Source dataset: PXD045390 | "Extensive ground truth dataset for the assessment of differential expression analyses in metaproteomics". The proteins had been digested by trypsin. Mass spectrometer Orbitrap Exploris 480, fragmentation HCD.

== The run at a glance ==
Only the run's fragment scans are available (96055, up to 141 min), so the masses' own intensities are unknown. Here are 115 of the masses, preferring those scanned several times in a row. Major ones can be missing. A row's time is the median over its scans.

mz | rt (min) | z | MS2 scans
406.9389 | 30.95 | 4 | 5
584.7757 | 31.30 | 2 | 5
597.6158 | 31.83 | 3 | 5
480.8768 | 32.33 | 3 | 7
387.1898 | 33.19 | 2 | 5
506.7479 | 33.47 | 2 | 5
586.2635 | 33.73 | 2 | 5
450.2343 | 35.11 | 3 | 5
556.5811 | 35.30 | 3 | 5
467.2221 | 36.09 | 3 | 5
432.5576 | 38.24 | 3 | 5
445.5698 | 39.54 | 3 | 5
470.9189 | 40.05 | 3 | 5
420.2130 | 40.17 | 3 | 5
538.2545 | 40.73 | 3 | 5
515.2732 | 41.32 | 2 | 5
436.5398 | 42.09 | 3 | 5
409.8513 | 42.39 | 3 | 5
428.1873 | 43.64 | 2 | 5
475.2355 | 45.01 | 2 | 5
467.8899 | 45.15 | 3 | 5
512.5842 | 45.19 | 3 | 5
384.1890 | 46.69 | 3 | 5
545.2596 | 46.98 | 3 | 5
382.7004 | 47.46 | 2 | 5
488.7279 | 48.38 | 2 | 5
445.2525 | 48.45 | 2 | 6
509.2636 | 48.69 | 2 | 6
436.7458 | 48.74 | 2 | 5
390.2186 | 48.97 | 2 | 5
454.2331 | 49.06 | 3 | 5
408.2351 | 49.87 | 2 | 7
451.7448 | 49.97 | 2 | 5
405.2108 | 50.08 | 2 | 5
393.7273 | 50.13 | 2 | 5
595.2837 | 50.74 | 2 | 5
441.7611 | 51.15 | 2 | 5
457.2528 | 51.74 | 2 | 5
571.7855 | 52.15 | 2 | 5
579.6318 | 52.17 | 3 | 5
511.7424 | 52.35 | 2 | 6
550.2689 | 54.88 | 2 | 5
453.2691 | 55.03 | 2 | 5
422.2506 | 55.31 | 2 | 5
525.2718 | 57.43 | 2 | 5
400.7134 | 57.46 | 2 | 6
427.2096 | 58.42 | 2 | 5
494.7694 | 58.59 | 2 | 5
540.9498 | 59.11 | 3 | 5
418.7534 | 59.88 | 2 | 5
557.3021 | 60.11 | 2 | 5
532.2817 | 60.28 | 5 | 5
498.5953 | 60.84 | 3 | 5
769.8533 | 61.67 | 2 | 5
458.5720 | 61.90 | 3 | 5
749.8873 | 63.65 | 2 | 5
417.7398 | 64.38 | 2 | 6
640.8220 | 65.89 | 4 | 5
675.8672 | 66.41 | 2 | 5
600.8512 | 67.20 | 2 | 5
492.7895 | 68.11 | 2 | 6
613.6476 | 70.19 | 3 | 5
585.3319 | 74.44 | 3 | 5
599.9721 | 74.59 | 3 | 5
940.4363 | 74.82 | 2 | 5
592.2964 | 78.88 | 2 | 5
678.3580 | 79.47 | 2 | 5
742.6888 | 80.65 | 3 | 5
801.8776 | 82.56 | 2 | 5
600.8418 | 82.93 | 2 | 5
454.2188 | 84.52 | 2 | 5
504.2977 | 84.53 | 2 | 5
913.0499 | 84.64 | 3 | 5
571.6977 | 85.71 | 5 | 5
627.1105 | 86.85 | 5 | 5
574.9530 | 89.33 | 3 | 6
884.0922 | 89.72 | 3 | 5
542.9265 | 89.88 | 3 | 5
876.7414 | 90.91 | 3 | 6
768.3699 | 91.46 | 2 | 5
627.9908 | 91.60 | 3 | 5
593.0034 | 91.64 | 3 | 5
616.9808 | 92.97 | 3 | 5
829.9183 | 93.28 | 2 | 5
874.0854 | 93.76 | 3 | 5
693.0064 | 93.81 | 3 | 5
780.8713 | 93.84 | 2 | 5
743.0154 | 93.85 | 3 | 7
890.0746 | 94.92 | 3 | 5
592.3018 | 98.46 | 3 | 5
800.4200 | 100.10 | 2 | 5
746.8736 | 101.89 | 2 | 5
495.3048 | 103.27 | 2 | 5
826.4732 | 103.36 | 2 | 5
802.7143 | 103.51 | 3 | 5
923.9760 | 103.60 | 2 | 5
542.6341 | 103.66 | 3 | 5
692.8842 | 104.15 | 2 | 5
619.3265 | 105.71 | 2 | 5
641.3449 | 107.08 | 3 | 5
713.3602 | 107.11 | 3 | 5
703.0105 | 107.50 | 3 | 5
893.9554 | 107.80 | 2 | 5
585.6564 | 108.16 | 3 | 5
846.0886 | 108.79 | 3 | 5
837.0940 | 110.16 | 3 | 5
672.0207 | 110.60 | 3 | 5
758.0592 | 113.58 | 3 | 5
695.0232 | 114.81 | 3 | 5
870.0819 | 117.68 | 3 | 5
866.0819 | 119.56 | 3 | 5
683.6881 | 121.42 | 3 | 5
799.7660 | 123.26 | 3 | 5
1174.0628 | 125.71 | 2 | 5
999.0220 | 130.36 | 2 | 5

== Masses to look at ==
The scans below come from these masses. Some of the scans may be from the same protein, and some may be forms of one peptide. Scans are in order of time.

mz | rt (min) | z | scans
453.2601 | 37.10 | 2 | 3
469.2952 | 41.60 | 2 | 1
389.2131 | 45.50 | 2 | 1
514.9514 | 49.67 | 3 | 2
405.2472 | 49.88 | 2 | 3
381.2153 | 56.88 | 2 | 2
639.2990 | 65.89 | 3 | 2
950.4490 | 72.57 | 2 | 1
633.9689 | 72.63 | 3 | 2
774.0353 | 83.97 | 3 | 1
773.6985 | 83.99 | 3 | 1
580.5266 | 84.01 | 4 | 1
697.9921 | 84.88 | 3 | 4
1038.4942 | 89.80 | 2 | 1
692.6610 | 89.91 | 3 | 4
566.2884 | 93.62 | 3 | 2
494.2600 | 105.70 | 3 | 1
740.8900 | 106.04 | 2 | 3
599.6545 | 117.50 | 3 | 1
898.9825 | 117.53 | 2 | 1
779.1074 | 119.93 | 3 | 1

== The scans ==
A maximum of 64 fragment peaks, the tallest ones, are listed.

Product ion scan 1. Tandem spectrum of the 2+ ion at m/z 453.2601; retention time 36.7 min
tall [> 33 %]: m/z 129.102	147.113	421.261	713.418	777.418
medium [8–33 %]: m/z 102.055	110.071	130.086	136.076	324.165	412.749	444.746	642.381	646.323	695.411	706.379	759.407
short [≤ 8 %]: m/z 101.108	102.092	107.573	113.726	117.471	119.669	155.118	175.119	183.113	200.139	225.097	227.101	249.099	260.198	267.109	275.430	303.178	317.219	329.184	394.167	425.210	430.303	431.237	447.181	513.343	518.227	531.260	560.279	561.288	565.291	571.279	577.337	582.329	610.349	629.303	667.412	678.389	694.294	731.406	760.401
Peak assignments: y1 +K (147.113), y2 +I (260.198), y3 +G (317.219), y4 +L (430.303), y5 +M(ox) (577.337), y6 +E (706.379), y7 +A (777.418), b2 +KA (200.139), b3 +E (329.184), b6 +M(ox)LG (646.323), b7 +I (759.407), y1-H2O (129.102), y1-NH3 (130.086), y5-CH4SO (513.343), y6-CH4SO (642.381), y7-CH4SO (713.418), b2-NH3 (183.113), b6-NH3 (629.303), b7-CH4SO (695.411), a1 (101.108), precursor-CH4SO^2 (421.261), precursor-NH3^2 (444.746), E immonium (102.055)
Peptide candidates:
- KAEM(ox)LGIK - 99%

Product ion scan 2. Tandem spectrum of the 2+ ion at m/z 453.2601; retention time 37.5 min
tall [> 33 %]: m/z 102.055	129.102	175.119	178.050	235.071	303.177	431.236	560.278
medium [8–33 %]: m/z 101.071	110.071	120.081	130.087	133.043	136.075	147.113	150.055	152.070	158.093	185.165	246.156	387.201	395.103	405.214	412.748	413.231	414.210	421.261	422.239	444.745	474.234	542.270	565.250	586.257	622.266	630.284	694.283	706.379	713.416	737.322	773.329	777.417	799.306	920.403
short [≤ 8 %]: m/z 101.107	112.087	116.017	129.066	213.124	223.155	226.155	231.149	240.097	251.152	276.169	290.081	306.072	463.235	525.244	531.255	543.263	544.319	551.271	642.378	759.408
Same precursor as scan 1. The peaks in common include scan 1's b7, y1, y6 and y7.
Peak assignments: y1 +K (147.113), y6 (706.379), y7 +A (777.417), b7 (759.408), y1-H2O (129.102), y1-NH3 (130.087), y6-CH4SO (642.378), y7-CH4SO (713.416), a1 (101.107), precursor-CH4SO^2 (421.261), precursor-NH3^2 (444.745), E immonium (102.055)
Peptide candidates:
- KAEM(ox)LGIK - 90%

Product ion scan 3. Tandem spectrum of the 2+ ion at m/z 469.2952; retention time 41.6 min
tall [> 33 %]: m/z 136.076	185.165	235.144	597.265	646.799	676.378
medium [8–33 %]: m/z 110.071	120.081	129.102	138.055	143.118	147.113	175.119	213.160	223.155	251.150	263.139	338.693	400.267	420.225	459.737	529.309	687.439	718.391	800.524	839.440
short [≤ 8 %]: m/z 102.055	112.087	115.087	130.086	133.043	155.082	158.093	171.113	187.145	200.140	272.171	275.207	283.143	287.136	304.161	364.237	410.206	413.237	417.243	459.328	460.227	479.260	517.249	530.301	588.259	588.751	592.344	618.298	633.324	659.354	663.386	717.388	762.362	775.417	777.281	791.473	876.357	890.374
Peak assignments: y1 +K (147.113), y2 +K (275.207), y4 +IA (459.328), y6 +ID (687.439), y7 +L (800.524), b2 +HL (251.150), b3 +I (364.237), b4 +D (479.260), b5 +I (592.344), b6 +A (663.386), b7 +K (791.473), y1-H2O (129.102), y1-NH3 (130.086), a2 (223.155), H immonium (110.071)
Peptide candidates:
- HLIDIAKK - 80%
- HLIDLAKK - 5%
The I/L forms fit the peaks equally well.
Looks chimeric with: VYFEKPR/2 at m/z 469.76, with y1 (175.119), b2 (263.139), y2 (272.171), y3 (400.267), b3 (410.206), y4 (529.309), y5 (676.378), y6 (839.440)

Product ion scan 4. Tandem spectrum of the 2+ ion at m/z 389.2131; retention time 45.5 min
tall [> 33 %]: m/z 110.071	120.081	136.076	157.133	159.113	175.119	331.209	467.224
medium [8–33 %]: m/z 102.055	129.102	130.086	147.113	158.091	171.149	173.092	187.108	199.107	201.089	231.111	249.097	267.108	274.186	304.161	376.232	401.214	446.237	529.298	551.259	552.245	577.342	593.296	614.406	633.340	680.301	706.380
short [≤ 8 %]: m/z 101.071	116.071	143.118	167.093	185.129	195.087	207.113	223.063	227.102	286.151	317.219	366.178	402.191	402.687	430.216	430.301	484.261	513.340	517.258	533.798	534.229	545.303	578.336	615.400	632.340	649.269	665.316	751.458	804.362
Peak assignments: y1 +K (147.113), y3 +GI (317.219), y4 +L (430.301), y5 +M(ox) (577.342), y6 +E (706.380), b2 +AE (201.089), y1-H2O (129.102), y1-NH3 (130.086), y5-CH4SO (513.340), a2 (173.092), E immonium (102.055)
Peptide candidates:
- AEM(ox)LGIK - 50%
- AIEM(ox)LGK - 40%
Different peptides fit this precursor.

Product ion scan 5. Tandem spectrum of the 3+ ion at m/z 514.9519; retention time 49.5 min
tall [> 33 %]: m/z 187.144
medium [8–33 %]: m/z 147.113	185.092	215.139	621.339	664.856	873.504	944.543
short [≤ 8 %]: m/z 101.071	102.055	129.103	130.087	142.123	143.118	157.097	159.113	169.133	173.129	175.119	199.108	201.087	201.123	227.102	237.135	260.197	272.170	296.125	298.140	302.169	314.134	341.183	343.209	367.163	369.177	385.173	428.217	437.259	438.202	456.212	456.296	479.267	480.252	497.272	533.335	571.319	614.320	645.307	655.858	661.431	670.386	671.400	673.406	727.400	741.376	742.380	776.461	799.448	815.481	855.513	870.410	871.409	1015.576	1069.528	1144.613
Peak assignments: y1 +K (147.113), y2 +I (260.197), y5 +ATT (533.335), y6 +K (661.431), y7 +D (776.461), y8 +P (873.504), y8^2 (437.259), y9 +A (944.543), y10 +A (1015.576), y11 +E (1144.613), y12^2 +P (621.339), y13^2 +S (664.856), b2 +TI (215.139), b3 +S (302.169), y1-H2O (129.103), y1-NH3 (130.087), y13-H2O^2 (655.858), a2 (187.144), SP-CO internal (157.097), IS-CO internal (173.129), SP internal (185.092), PE-CO internal (199.108), EA internal (201.087), IS internal (201.123), PE internal (227.102), SPE-H2O internal (296.125), PEA internal (298.140), SPE internal (314.134), PDK internal (341.183), PEAA internal (369.177), SPEA internal (385.173), E immonium (102.055)
Peptide candidates:
- TISPEAAPDKATTIK - 99%
Looks chimeric with: GRNPSTGAEVDIPAR/3 at m/z 513.93, with y1 (175.119), y3 (343.209), y4 (456.296), y5 (571.319), y6 (670.386), b9 (870.410)

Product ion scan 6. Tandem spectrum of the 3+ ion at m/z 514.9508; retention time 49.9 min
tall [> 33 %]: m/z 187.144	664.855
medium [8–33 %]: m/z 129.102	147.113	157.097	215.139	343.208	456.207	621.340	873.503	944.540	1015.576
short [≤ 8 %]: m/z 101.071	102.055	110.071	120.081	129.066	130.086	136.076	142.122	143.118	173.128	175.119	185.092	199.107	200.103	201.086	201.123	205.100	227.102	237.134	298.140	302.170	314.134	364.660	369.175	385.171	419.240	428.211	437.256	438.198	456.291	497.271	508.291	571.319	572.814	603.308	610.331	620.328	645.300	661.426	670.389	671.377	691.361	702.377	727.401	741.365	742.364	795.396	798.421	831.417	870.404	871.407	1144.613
The same precursor as scan 5 and at about the same time. The peaks in common include that scan's y6, y8, y8^2, y9, y10, y11, y12^2 and y13^2.
Peak assignments: y1 +K (147.113), y6 (661.426), y8 +PD (873.503), y8^2 (437.256), y9 +A (944.540), y10 +A (1015.576), y10^2 (508.291), y11 +E (1144.613), y11^2 (572.814), y12^2 +P (621.340), y13^2 +S (664.855), b2 +TI (215.139), b3 +S (302.170), y1-H2O (129.102), y1-NH3 (130.086), a2 (187.144), SP-CO internal (157.097), IS-CO internal (173.128), SP internal (185.092), PE-CO internal (199.107), EA internal (201.086), IS internal (201.123), PE internal (227.102), PEA internal (298.140), SPE internal (314.134), PEAA internal (369.175), SPEA internal (385.171), E immonium (102.055)
Peptide candidates:
- TISPEAAPDKATTIK - 99%
Looks chimeric with: GRNPSTGAEVDIPAR/3 at m/z 513.93, with y1 (175.119), y3 (343.208), y4 (456.291), y5 (571.319), y6 (670.389), b8 (741.365), b9 (870.404)

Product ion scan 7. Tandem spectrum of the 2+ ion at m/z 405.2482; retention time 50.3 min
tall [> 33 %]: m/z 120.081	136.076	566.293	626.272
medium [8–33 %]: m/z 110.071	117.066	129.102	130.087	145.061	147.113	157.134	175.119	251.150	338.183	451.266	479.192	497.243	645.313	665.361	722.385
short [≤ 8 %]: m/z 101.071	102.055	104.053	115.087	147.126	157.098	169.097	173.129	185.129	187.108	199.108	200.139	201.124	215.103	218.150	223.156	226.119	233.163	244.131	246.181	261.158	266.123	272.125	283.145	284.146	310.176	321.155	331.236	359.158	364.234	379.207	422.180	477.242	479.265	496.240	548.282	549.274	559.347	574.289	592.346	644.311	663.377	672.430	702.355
Peak assignments: y1 +K (147.113), y2 +A (218.150), y3 +I (331.236), y5 +ID (559.347), y6 +L (672.430), b2 +HL (251.150), b3 +I (364.234), b4 +D (479.265), b5 +I (592.346), b6 +A (663.377), y1-H2O (129.102), y1-NH3 (130.087), y2-H2O (200.139), y2-NH3 (201.124), a2 (223.156), H immonium (110.071)
Peptide candidates:
- HLIDIAK - 80%
- HLIDLAK - 5%
The I/L forms fit the peaks equally well.
Looks chimeric with: SGVDIYR/2 at m/z 405.21, with b2 (145.061), y1 (175.119), b3 (244.131), y2 (338.183), b4 (359.158), y3 (451.266), y4 (566.293), y5 (665.361), y6 (722.385)

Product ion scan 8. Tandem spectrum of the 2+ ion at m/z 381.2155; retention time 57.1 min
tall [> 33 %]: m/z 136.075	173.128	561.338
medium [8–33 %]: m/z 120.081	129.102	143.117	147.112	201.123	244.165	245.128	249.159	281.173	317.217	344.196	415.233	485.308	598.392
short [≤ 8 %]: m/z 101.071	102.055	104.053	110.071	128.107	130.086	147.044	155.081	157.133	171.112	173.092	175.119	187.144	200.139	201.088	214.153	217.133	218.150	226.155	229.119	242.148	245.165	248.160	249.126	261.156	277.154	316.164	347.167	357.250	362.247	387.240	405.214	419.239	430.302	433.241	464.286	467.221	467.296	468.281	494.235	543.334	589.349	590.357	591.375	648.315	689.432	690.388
Relative to scan 1, the neutral mass is about 144.09 Da lighter. Shared peaks include scan 1's y1, y3 and y4.
Peak assignments: y1 +K (147.112), y3 +GI (317.217), y4 +L (430.302), y5 +M (561.338), y5^2 (281.173), y6 +E (690.388), b2 +AE (201.088), y1-H2O (129.102), y1-NH3 (130.086), a2 (173.092), MLGI internal (415.233), E immonium (102.055), M immonium (104.053)
Peptide candidates:
- AEMLGIK - 98%

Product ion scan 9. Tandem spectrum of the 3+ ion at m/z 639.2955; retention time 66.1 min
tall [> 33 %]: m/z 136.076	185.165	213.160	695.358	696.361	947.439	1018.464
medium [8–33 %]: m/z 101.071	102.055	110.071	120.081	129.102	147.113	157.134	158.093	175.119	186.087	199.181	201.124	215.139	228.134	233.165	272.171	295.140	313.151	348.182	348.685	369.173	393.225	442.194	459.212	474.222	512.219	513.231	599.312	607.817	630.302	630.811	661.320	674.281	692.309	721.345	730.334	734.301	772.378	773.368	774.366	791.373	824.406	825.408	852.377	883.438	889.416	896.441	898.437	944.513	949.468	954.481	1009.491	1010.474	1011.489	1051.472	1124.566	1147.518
Peak assignments: y1 +R (175.119), y3 +HM(ox) (459.212), y5 +YV (721.345), y7 +PE (947.439), y7^2 (474.222), y9 +EA (1147.518), y12^2 +PSQ (730.334), y14^2 +ED (852.377), b2 +VL (213.160), y1-NH3 (158.093), y7-CH4SO (883.438), y8-CH4SO (954.481), a2 (185.165), PSQ-H2O internal (295.140), PSQ internal (313.151), PSQE internal (442.194), PSQEA internal (513.231), Q immonium (101.071), E immonium (102.055), H immonium (110.071), Y immonium (136.076)
Peptide candidates:
- VLEDPSQEAPEYVHM(ox)R - 90%

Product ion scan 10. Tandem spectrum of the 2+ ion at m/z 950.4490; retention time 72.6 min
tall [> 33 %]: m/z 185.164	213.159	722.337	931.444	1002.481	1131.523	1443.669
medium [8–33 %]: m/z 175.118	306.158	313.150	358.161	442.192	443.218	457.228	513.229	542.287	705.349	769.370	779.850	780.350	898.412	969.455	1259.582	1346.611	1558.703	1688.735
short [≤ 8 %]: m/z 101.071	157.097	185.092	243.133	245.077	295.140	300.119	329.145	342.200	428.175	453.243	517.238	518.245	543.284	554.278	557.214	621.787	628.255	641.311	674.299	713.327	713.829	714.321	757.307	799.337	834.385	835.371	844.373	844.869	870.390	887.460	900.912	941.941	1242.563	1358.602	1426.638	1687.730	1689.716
Compared with scan 9, this peptide measures about 15.98 Da lighter. Shared peaks include scan 9's b2 and y1. Shifted by that mass, divided by the ion's charge: scan 9's y5 to 705.349, y7 to 931.444, y9 to 1131.523, y12^2 to 722.337, y14^2 to 844.373.
Peak assignments: y1 +R (175.118), y2 +M (306.158), y3 +H (443.218), y4 +V (542.287), y5 +Y (705.349), y6 +E (834.385), y7 +P (931.444), y8 +A (1002.481), y9 +E (1131.523), y10 +Q (1259.582), y11 +S (1346.611), y12 +P (1443.669), y12^2 (722.337), y13 +D (1558.703), y13^2 (779.850), y14 +E (1687.730), y14^2 (844.373), y15^2 +L (900.912), b2 +VL (213.159), b3 +E (342.200), b4 +D (457.228), b5 +P (554.278), b6 +S (641.311), b7 +Q (769.370), b8 +E (898.412), b9 +A (969.455), b12 +PEY (1358.602), y10-NH3 (1242.563), y10-NH3^2 (621.787), y12-NH3 (1426.638), y12-H2O^2 (713.327), y12-NH3^2 (713.829), y14-H2O^2 (835.371), a2 (185.164), precursor-NH3^2 (941.941), PS-CO internal (157.097), PS internal (185.092), LE internal (243.133), ED internal (245.077), PSQ-H2O internal (295.140), DPS internal (300.119), PSQ internal (313.150), QEA internal (329.145), LED internal (358.161), DPSQ internal (428.175), PSQE internal (442.192), PSQEA internal (513.229), Q immonium (101.071), y13^2 iso1 (780.350), y14^2 iso1 (844.869), y14 iso1 (1688.735)
Peptide candidates:
- VLEDPSQEAPEYVHMR - 99%

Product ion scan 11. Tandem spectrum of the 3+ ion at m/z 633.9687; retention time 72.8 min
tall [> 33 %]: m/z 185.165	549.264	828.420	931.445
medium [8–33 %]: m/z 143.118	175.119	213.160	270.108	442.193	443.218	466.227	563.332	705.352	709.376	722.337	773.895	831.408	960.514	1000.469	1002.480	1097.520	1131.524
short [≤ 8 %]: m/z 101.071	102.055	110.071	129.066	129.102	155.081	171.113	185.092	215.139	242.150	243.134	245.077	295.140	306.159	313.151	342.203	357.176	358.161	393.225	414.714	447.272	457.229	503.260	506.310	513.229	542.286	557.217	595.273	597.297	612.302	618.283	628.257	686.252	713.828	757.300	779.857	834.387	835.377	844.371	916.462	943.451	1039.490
The same neutral mass as scan 10, at another charge and at about the same time. The peaks in common include scan 10's y5, y6, y7, y8, y9, y12^2, y13^2 and y14^2.
Peak assignments: y1 +R (175.119), y2 +M (306.159), y3 +H (443.218), y4 +V (542.286), y5 +Y (705.352), y6 +E (834.387), y7 +P (931.445), y7^2 (466.227), y8 +A (1002.480), y9 +E (1131.524), y12^2 +PSQ (722.337), y13^2 +D (779.857), y14^2 +E (844.371), b2 +VL (213.160), b3 +E (342.203), b4 +D (457.229), y12-NH3^2 (713.828), a2 (185.165), PSQ-H2O internal (295.140), PSQ internal (313.151), LED internal (358.161), PSQE internal (442.193), PSQEA internal (513.229), Q immonium (101.071), E immonium (102.055), H immonium (110.071)
Peptide candidates:
- VLEDPSQEAPEYVHMR - 99%

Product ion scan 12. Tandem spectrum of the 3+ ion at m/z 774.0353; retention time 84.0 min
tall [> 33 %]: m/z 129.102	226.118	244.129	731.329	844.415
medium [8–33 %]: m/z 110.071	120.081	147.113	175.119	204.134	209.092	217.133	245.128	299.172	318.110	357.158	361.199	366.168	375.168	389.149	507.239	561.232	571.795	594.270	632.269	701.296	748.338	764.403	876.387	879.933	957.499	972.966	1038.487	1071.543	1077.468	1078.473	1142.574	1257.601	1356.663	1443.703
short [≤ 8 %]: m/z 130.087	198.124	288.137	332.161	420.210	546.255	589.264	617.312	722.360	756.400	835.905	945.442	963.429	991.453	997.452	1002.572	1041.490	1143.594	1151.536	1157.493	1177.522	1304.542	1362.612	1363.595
Peak assignments: y1 +K (147.113), y2 +G (204.134), y4 +SE (420.210), y5 +S (507.239), y6 +S (594.270), y7 +H (731.329), y7^2 (366.168), y8 +L (844.415), y9 +L (957.499), y10 +N (1071.543), y11 +A (1142.574), y11^2 (571.795), y12 +D (1257.601), y13 +V (1356.663), y14 +S (1443.703), y14^2 (722.360), y17^2 +APF (879.933), y19^2 +GE (972.966), y20^2 +M (1038.487), b2 +DK (244.129), b3 +M (375.168), b5 +GE (561.232), b6 +A (632.269), b8 +PF (876.387), b9 +S (963.429), b11 +VD (1177.522), b11^2 (589.264), b13 +AN (1362.612), y1-H2O (129.102), y1-NH3 (130.087), y16-NH3^2 (835.905), b2-H2O (226.118), b3-H2O (357.158), b21-NH3^2 (1078.473), PF-CO internal (217.133), PF internal (245.128), ANL internal (299.172), MGE internal (318.110), PFS internal (332.161), MGEA internal (389.149), PFSVD internal (546.255), H immonium (110.071), F immonium (120.081)
Peptide candidates:
- DKMGEAPFSVDANLLHSSSEGK at M+1 - 99%

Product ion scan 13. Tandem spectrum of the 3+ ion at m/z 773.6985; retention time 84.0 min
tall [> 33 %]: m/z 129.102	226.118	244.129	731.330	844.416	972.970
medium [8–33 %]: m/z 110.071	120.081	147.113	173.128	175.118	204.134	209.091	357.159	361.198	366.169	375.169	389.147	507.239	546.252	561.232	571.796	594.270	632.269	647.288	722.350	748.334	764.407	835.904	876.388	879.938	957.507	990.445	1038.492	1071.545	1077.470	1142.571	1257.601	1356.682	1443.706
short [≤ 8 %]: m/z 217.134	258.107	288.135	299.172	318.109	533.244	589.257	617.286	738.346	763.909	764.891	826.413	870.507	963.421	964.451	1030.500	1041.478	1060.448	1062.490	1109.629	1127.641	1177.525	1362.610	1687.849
Peak assignments: y1 +K (147.113), y2 +G (204.134), y5 +SSE (507.239), y6 +S (594.270), y7 +H (731.330), y7^2 (366.169), y8 +L (844.416), y9 +L (957.507), y10 +N (1071.545), y11 +A (1142.571), y11^2 (571.796), y12 +D (1257.601), y13 +V (1356.682), y14 +S (1443.706), y14^2 (722.350), y16 +PF (1687.849), y17^2 +A (879.938), y19^2 +GE (972.970), y20^2 +M (1038.492), b2 +DK (244.129), b3 +M (375.169), b5 +GE (561.232), b6 +A (632.269), b8 +PF (876.388), b9 +S (963.421), b10 +V (1062.490), b11 +D (1177.525), b11^2 (589.257), b13 +AN (1362.610), b14^2 +L (738.346), y1-H2O (129.102), y8-H2O (826.413), y16-NH3^2 (835.904), y19-NH3^2 (964.451), b2-H2O (226.118), b3-H2O (357.159), GEA internal (258.107), ANL internal (299.172), MGE internal (318.109), MGEA internal (389.147), PFSVD internal (546.252), H immonium (110.071), F immonium (120.081)
Peptide candidates:
- DKMGEAPFSVDANLLHSSSEGK - 99%
Looks chimeric with: LKANLTQTVASISNQTNGDWR/3 at m/z 773.07, with y1 (175.118), y2 (361.198), y4 (533.244), y5 (647.288), y6 (748.334), b8 (870.507), y9 (1077.470), b11 (1127.641)

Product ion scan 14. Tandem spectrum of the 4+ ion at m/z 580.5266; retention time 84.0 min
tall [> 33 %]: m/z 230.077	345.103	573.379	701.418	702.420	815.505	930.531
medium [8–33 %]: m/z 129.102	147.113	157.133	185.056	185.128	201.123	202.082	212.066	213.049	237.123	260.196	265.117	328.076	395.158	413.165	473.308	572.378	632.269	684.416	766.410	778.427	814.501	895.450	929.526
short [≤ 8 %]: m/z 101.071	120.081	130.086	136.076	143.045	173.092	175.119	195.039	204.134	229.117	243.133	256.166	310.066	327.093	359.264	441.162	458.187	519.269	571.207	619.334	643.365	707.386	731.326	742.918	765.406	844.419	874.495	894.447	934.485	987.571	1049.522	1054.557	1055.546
Same neutral mass as scan 13, in a different charge state and at about the same time. Recurring here: scan 13's b6, y1, y2, y7 and y8.
Peak assignments: y1 +K (147.113), y2 +G (204.134), y7 (731.326), y8 +L (844.419), b6 (632.269), y1-H2O (129.102), y1-NH3 (130.086), F immonium (120.081)
Peptide candidates:
- DKMGEAPFSVDANLLHSSSEGK - 60%
Looks chimeric with: DNDLEVNVLK/2 at m/z 579.80, with b2 (230.077), y2 (260.196), b3 (345.103), y3 (359.264), b4 (458.187), y4 (473.308), y5 (572.378), y6 (701.418), y7 (814.501), y8 (929.526)

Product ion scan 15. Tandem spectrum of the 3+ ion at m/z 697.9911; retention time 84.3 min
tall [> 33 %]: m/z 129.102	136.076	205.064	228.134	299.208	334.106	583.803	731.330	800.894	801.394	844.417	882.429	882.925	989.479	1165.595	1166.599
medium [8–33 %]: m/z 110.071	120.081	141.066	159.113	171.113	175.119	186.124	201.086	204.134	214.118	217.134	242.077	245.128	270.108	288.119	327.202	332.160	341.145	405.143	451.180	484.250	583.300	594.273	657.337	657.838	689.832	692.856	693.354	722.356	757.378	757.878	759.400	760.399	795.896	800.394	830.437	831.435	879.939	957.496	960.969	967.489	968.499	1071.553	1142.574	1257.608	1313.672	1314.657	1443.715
Relative to scan 13, the neutral mass is about 227.12 Da lighter. The peaks in common include scan 13's y8, y9, y10, y11, y12, y14, y14^2 and y17^2. Shifted by that mass: scan 13's b5 to 334.106 (b3 here), b6 to 405.143 (b4 here).
Peak assignments: y2 +GK (204.134), y6 (594.273), y7 +H (731.330), y8 +L (844.417), y9 +L (957.496), y10 +N (1071.553), y11 +A (1142.574), y12 +D (1257.608), y14 +SV (1443.715), y14^2 (722.356), y15^2 +F (795.896), y17^2 +AP (879.939), b2 +M(ox)G (205.064), b3 +E (334.106), b4 +A (405.143), y1-H2O (129.102), y2-H2O (186.124), b2-CH4SO (141.066), b3-CH4SO (270.108), b4-CH4SO (341.145), PFS internal (332.160), H immonium (110.071), F immonium (120.081)
Peptide candidates:
- M(ox)GEAPFSVDANLLHSSSEGK - 99%
Looks chimeric with: LGGVYSEAFPTHAEALEAAR/3 at m/z 697.02, with b2 (171.113), y1 (175.119), b3 (228.134), b4 (327.202), y7 (759.400), y8 (830.437), y9 (967.489), y11 (1165.595)

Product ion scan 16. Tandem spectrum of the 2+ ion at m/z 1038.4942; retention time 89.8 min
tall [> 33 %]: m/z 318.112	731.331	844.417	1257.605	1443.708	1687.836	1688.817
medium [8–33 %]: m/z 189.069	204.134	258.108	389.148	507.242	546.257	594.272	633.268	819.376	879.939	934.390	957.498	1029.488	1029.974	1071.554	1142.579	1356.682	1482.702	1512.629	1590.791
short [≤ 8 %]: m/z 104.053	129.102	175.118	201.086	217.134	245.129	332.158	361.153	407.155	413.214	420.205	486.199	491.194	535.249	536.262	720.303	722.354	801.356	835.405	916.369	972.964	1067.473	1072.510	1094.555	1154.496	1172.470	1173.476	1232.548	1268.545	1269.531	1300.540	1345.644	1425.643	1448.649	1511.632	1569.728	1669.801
Relative to scan 15, this peptide measures about 15.98 Da lighter. Recurring here: scan 15's y8, y9, y10, y11, y12, y14, y14^2 and y17^2.
Peak assignments: y2 +GK (204.134), y4 +SE (420.205), y5 +S (507.242), y6 +S (594.272), y7 +H (731.331), y8 +L (844.417), y9 +L (957.498), y10 +N (1071.554), y11 +A (1142.579), y12 +D (1257.605), y13 +V (1356.682), y14 +S (1443.708), y14^2 (722.354), y15 +F (1590.791), y16 +P (1687.836), y17^2 +A (879.939), y19^2 +GE (972.964), b2 +MG (189.069), b3 +E (318.112), b4 +A (389.148), b5 +P (486.199), b6 +F (633.268), b7 +S (720.303), b8 +V (819.376), b9 +D (934.390), b12 +ANL (1232.548), b13 +L (1345.644), b14 +H (1482.702), b15 +S (1569.728), y1-H2O (129.102), y16-H2O (1669.801), y16-H2O^2 (835.405), b8-H2O (801.356), a4 (361.153), precursor-H2O^2 (1029.488), precursor-NH3^2 (1029.974), EA internal (201.086), PF-CO internal (217.134), PF internal (245.129), GEA internal (258.108), PFS internal (332.158), PFSVD internal (546.257), M immonium (104.053)
Peptide candidates:
- MGEAPFSVDANLLHSSSEGK - 99%

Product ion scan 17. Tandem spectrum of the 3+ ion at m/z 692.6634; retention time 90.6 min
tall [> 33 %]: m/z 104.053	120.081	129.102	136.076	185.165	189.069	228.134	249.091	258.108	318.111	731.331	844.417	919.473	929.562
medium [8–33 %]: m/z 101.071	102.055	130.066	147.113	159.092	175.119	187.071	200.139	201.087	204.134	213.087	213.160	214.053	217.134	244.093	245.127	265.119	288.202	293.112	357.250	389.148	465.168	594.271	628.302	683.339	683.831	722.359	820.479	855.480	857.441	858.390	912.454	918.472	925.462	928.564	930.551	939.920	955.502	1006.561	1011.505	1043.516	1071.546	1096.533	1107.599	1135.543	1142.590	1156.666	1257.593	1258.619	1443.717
The same neutral mass as scan 16, at another charge. Shared peaks include scan 16's y6, y7, y8, y10, y11, y12, y14 and y14^2.
Peak assignments: y1 +K (147.113), y2 +G (204.134), y6 (594.271), y7 +H (731.331), y8 +L (844.417), y10 +NL (1071.546), y11 +A (1142.590), y12 +D (1257.593), y14 +SV (1443.717), y14^2 (722.359), b2 +MG (189.069), b3 +E (318.111), b4 +A (389.148), y1-H2O (129.102), GEA internal (258.108), E immonium (102.055), M immonium (104.053), F immonium (120.081)
Peptide candidates:
- MGEAPFSVDANLLHSSSEGK - 99%

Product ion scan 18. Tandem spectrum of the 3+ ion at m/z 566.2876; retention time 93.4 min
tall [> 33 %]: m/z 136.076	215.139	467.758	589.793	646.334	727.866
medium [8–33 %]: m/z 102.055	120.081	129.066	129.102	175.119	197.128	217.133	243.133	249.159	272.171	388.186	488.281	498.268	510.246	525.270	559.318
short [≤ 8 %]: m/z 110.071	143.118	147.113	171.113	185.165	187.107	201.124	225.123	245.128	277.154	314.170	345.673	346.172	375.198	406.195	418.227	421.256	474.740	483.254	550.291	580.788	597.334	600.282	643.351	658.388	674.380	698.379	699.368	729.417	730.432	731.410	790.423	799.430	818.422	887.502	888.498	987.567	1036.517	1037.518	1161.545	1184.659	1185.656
Peak assignments: y1 +R (175.119), y3 +FV (421.256), y6^2 +REE (418.227), y7^2 +V (467.758), y8^2 +D (525.270), y9^2 +E (589.793), y10^2 +I (646.334), y11^2 +Y (727.866), b2 +EI (243.133), b3 +Y (406.195), y6-NH3 (818.422), y9-NH3 (1161.545), y9-H2O^2 (580.788), b2-H2O (225.123), b3-H2O (388.186), a1 (102.055), a2 (215.139), IY-CO internal (249.159), IY internal (277.154), F immonium (120.081), Y immonium (136.076)
Peptide candidates:
- EIYIEDVREEFVR - 99%

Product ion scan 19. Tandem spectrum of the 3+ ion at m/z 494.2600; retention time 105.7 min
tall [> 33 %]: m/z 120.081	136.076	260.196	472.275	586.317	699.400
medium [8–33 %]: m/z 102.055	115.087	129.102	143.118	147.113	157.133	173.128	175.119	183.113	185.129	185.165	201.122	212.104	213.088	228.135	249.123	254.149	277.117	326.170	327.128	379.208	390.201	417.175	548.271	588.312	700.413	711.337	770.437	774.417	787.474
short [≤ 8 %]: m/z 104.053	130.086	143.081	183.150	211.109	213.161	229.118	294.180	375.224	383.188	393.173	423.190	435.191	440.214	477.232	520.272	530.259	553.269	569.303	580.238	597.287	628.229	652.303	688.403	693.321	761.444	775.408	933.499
Peak assignments: y1 +K (147.113), y2 +I (260.196), y3 +D (375.224), y4 +P (472.275), y5 +N (586.317), y6 +L (699.400), y7 +A (770.437), y8 +Y (933.499), b2 +FE (277.117), b3 +L (390.201), b4 +S (477.232), b5 +A (548.271), b6 +Y (711.337), y1-H2O (129.102), y1-NH3 (130.086), b5-H2O (530.259), b6-H2O (693.321), a2 (249.123), a5 (520.272), AL-CO internal (157.133), LS-CO internal (173.128), LS-H2O internal (183.113), AL internal (185.129), LS internal (201.122), NP internal (212.104), PD internal (213.088), LN internal (228.135), DI internal (229.118), PDI internal (326.170), NPD internal (327.128), SAYA internal (393.173), LNPD internal (440.214), E immonium (102.055), F immonium (120.081), Y immonium (136.076)
Peptide candidates:
- FELSAYALNPDIK - 99%

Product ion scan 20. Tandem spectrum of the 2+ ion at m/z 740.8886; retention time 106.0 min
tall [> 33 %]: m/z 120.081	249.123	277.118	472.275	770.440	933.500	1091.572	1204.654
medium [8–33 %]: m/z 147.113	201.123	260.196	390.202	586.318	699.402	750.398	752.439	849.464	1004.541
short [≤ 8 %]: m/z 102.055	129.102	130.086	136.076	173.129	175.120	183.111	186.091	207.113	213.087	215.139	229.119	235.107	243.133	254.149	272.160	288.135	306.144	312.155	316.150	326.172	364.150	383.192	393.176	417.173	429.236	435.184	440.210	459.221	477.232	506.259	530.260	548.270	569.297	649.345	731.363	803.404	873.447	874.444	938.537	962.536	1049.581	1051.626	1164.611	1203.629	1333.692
The same neutral mass as scan 19, in a different charge state and at about the same time. Shared peaks include that scan's b5, y1, y2, y4, y5, y6, y7 and y8.
Peak assignments: y1 +K (147.113), y2 +I (260.196), y4 +PD (472.275), y5 +N (586.318), y6 +L (699.402), y7 +A (770.440), y8 +Y (933.500), y9 +A (1004.541), y10 +S (1091.572), y11 +L (1204.654), y12 +E (1333.692), b2 +FE (277.118), b3 +L (390.202), b4 +S (477.232), b5 +A (548.270), y1-H2O (129.102), y1-NH3 (130.086), y5-NH3 (569.297), b4-H2O (459.221), b5-H2O (530.260), a2 (249.123), LS-CO internal (173.129), LS-H2O internal (183.111), LS internal (201.123), AY-CO internal (207.113), PD internal (213.087), EL-CO internal (215.139), DI internal (229.119), AY internal (235.107), EL internal (243.133), LSA-H2O internal (254.149), LSA internal (272.160), AYA internal (306.144), PDI internal (326.172), SAYA internal (393.176), LNPD internal (440.210), E immonium (102.055), F immonium (120.081), Y immonium (136.076)
Peptide candidates:
- FELSAYALNPDIK - 99%

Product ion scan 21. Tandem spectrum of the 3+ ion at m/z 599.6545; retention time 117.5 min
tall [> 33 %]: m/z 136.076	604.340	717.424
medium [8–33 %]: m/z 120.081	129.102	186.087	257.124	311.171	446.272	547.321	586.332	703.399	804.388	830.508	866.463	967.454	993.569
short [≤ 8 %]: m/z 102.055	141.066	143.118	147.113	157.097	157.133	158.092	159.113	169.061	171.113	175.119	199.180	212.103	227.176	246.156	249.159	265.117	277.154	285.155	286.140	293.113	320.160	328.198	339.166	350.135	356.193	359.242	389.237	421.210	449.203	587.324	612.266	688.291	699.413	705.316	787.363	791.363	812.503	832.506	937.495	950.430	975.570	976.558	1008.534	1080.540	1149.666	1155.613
Peak assignments: y1 +R (175.119), y2 +A (246.156), y3 +I (359.242), y4 +S (446.272), y5 +T (547.321), y6 +G (604.340), y7 +L (717.424), y8 +L (830.508), y9 +Y (993.569), y11 +GV (1149.666), b2 +AN (186.087), b3 +A (257.124), b4 +V (356.193), b7 +YEG (705.316), b8 +V (804.388), b9 +Y (967.454), b10 +L (1080.540), y6-H2O (586.332), y7-H2O (699.413), y8-H2O (812.503), y9-H2O (975.570), b2-NH3 (169.061), b4-NH3 (339.166), b7-NH3 (688.291), b8-NH3 (787.363), b9-NH3 (950.430), a2 (158.092), a4 (328.198), GV-CO internal (129.102), AV-CO internal (143.118), GV internal (157.097), AV internal (171.113), LL-CO internal (199.180), LL internal (227.176), YL-CO internal (249.159), YE-CO internal (265.117), YL internal (277.154), NAV internal (285.155), EGV internal (286.140), YE internal (293.113), GVY internal (320.160), YEG internal (350.135), VYEG internal (449.203), E immonium (102.055), Y immonium (136.076)
Peptide candidates:
- ANAVYEGVYLLGTSIAR - 99%

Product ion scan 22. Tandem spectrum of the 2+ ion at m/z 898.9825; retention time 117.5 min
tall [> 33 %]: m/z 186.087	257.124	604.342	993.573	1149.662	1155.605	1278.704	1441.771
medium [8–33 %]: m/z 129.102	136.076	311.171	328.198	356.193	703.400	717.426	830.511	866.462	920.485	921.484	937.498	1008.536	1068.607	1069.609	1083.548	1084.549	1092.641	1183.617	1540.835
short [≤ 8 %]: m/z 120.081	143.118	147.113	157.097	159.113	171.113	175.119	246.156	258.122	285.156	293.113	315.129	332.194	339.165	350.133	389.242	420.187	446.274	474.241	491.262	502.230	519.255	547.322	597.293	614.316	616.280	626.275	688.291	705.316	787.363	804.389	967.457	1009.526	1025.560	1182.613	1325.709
Same neutral mass as scan 21, in a different charge state and at about the same time. The peaks in common include that scan's y2, y4, y5, y6, y7, y8, y9 and y11.
Peak assignments: y1 +R (175.119), y2 +A (246.156), y4 +SI (446.274), y5 +T (547.322), y6 +G (604.342), y7 +L (717.426), y8 +L (830.511), y9 +Y (993.573), y10 +V (1092.641), y11 +G (1149.662), y12 +E (1278.704), y13 +Y (1441.771), y14 +V (1540.835), b2 +AN (186.087), b3 +A (257.124), b4 +V (356.193), b5 +Y (519.255), b7 +EG (705.316), b8 +V (804.389), b9 +Y (967.457), b4-NH3 (339.165), b5-NH3 (502.230), b7-NH3 (688.291), b8-NH3 (787.363), a4 (328.198), a5 (491.262), GV-CO internal (129.102), AV-CO internal (143.118), GV internal (157.097), AV internal (171.113), NAV internal (285.156), YE internal (293.113), YEG internal (350.133), Y immonium (136.076)
Peptide candidates:
- ANAVYEGVYLLGTSIAR - 99%

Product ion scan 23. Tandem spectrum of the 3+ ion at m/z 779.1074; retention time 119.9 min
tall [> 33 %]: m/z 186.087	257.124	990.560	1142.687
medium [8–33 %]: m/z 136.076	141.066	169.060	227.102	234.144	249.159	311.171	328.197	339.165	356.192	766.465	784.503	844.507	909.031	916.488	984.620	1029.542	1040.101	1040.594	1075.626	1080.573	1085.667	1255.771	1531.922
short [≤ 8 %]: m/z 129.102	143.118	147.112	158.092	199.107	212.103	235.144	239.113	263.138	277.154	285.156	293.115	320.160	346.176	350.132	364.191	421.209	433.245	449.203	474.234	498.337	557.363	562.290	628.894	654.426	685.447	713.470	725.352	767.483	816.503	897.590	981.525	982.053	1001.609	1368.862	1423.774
Against scan 22, this peptide measures about 538.35 Da heavier. Shared peaks include that scan's b2, b3 and b4. Shifted by that mass: that scan's y1 to 713.470 (y6 here), y2 to 784.503 (y7 here), y4 to 984.620 (y9 here), y5 to 1085.667 (y10 here), y6 to 1142.687 (y11 here).
Peak assignments: y1 +K (147.112), y2 +S (234.144), y5 +PLI (557.363), y6 +R (713.470), y7 +A (784.503), y8 +I (897.590), y9 +S (984.620), y10 +T (1085.667), y11 +G (1142.687), y12 +L (1255.771), y13 +L (1368.862), y14 +Y (1531.922), y14^2 (766.465), y16^2 +GV (844.507), y17^2 +E (909.031), y18^2 +Y (990.560), y19^2 +V (1040.101), b2 +AN (186.087), b3 +A (257.124), b4 +V (356.192), y1-H2O (129.102), y7-NH3 (767.483), y18-NH3^2 (982.053), b2-NH3 (169.060), b3-H2O (239.113), b4-NH3 (339.165), a2 (158.092), a4 (328.197), VY-CO internal (235.144), YL-CO internal (249.159), VY internal (263.138), YL internal (277.154), NAV internal (285.156), YE internal (293.115), GVY internal (320.160), YEG internal (350.132), GVYL internal (433.245), VYEG internal (449.203), Y immonium (136.076), y19^2 iso1 (1040.594)
Peptide candidates:
- ANAVYEGVYLLGTSIARPLISK - 99%

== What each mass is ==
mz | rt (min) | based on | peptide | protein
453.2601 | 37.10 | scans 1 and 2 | KAEM(ox)LGIK | argG2
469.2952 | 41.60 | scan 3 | HLIDIAKK (I or L uncertain) | argG2 (or a close relative)
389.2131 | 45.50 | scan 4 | AEM(ox)LGIK (only a guess) | argG2, if the peptide is right
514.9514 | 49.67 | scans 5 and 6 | TISPEAAPDKATTIK | argG2
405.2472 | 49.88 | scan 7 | HLIDIAK (I or L uncertain) | argG2 (or a close relative)
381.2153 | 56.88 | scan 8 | AEMLGIK | argG2
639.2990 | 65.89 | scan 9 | VLEDPSQEAPEYVHM(ox)R | argG2
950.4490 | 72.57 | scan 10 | VLEDPSQEAPEYVHMR | argG2
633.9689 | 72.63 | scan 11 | VLEDPSQEAPEYVHMR | argG2
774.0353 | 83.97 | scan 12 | DKMGEAPFSVDANLLHSSSEGK at M+1 | argG2
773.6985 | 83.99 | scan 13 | DKMGEAPFSVDANLLHSSSEGK | argG2
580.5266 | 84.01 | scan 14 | DKMGEAPFSVDANLLHSSSEGK (uncertain) | argG2, if the peptide is right
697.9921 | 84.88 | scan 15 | M(ox)GEAPFSVDANLLHSSSEGK | argG2
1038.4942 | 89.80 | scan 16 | MGEAPFSVDANLLHSSSEGK | argG2
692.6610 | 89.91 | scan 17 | MGEAPFSVDANLLHSSSEGK | argG2
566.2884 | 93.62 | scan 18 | EIYIEDVREEFVR | argG2
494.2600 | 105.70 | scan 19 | FELSAYALNPDIK | argG2
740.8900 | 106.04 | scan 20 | FELSAYALNPDIK | argG2
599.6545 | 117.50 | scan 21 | ANAVYEGVYLLGTSIAR | argG2
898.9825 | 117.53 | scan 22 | ANAVYEGVYLLGTSIAR | argG2
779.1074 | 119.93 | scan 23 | ANAVYEGVYLLGTSIARPLISK | argG2

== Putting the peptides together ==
- Scans 1, 2, 3, 5, 6, 7, 8, 9, 10, 11, 12, 13, 15, 16, 17, 18, 19, 20, 21, 22 and 23: 12 peptides of Argininosuccinate synthase 2 (argG2, Q1MAN9, Rhizobium johnstonii). These scans cover residues 54-74, 83-112, 132-144 and 174-226 of its 407 residues. 2 of the peptides could also come from a close relative. Scans 4 and 14 may belong here too.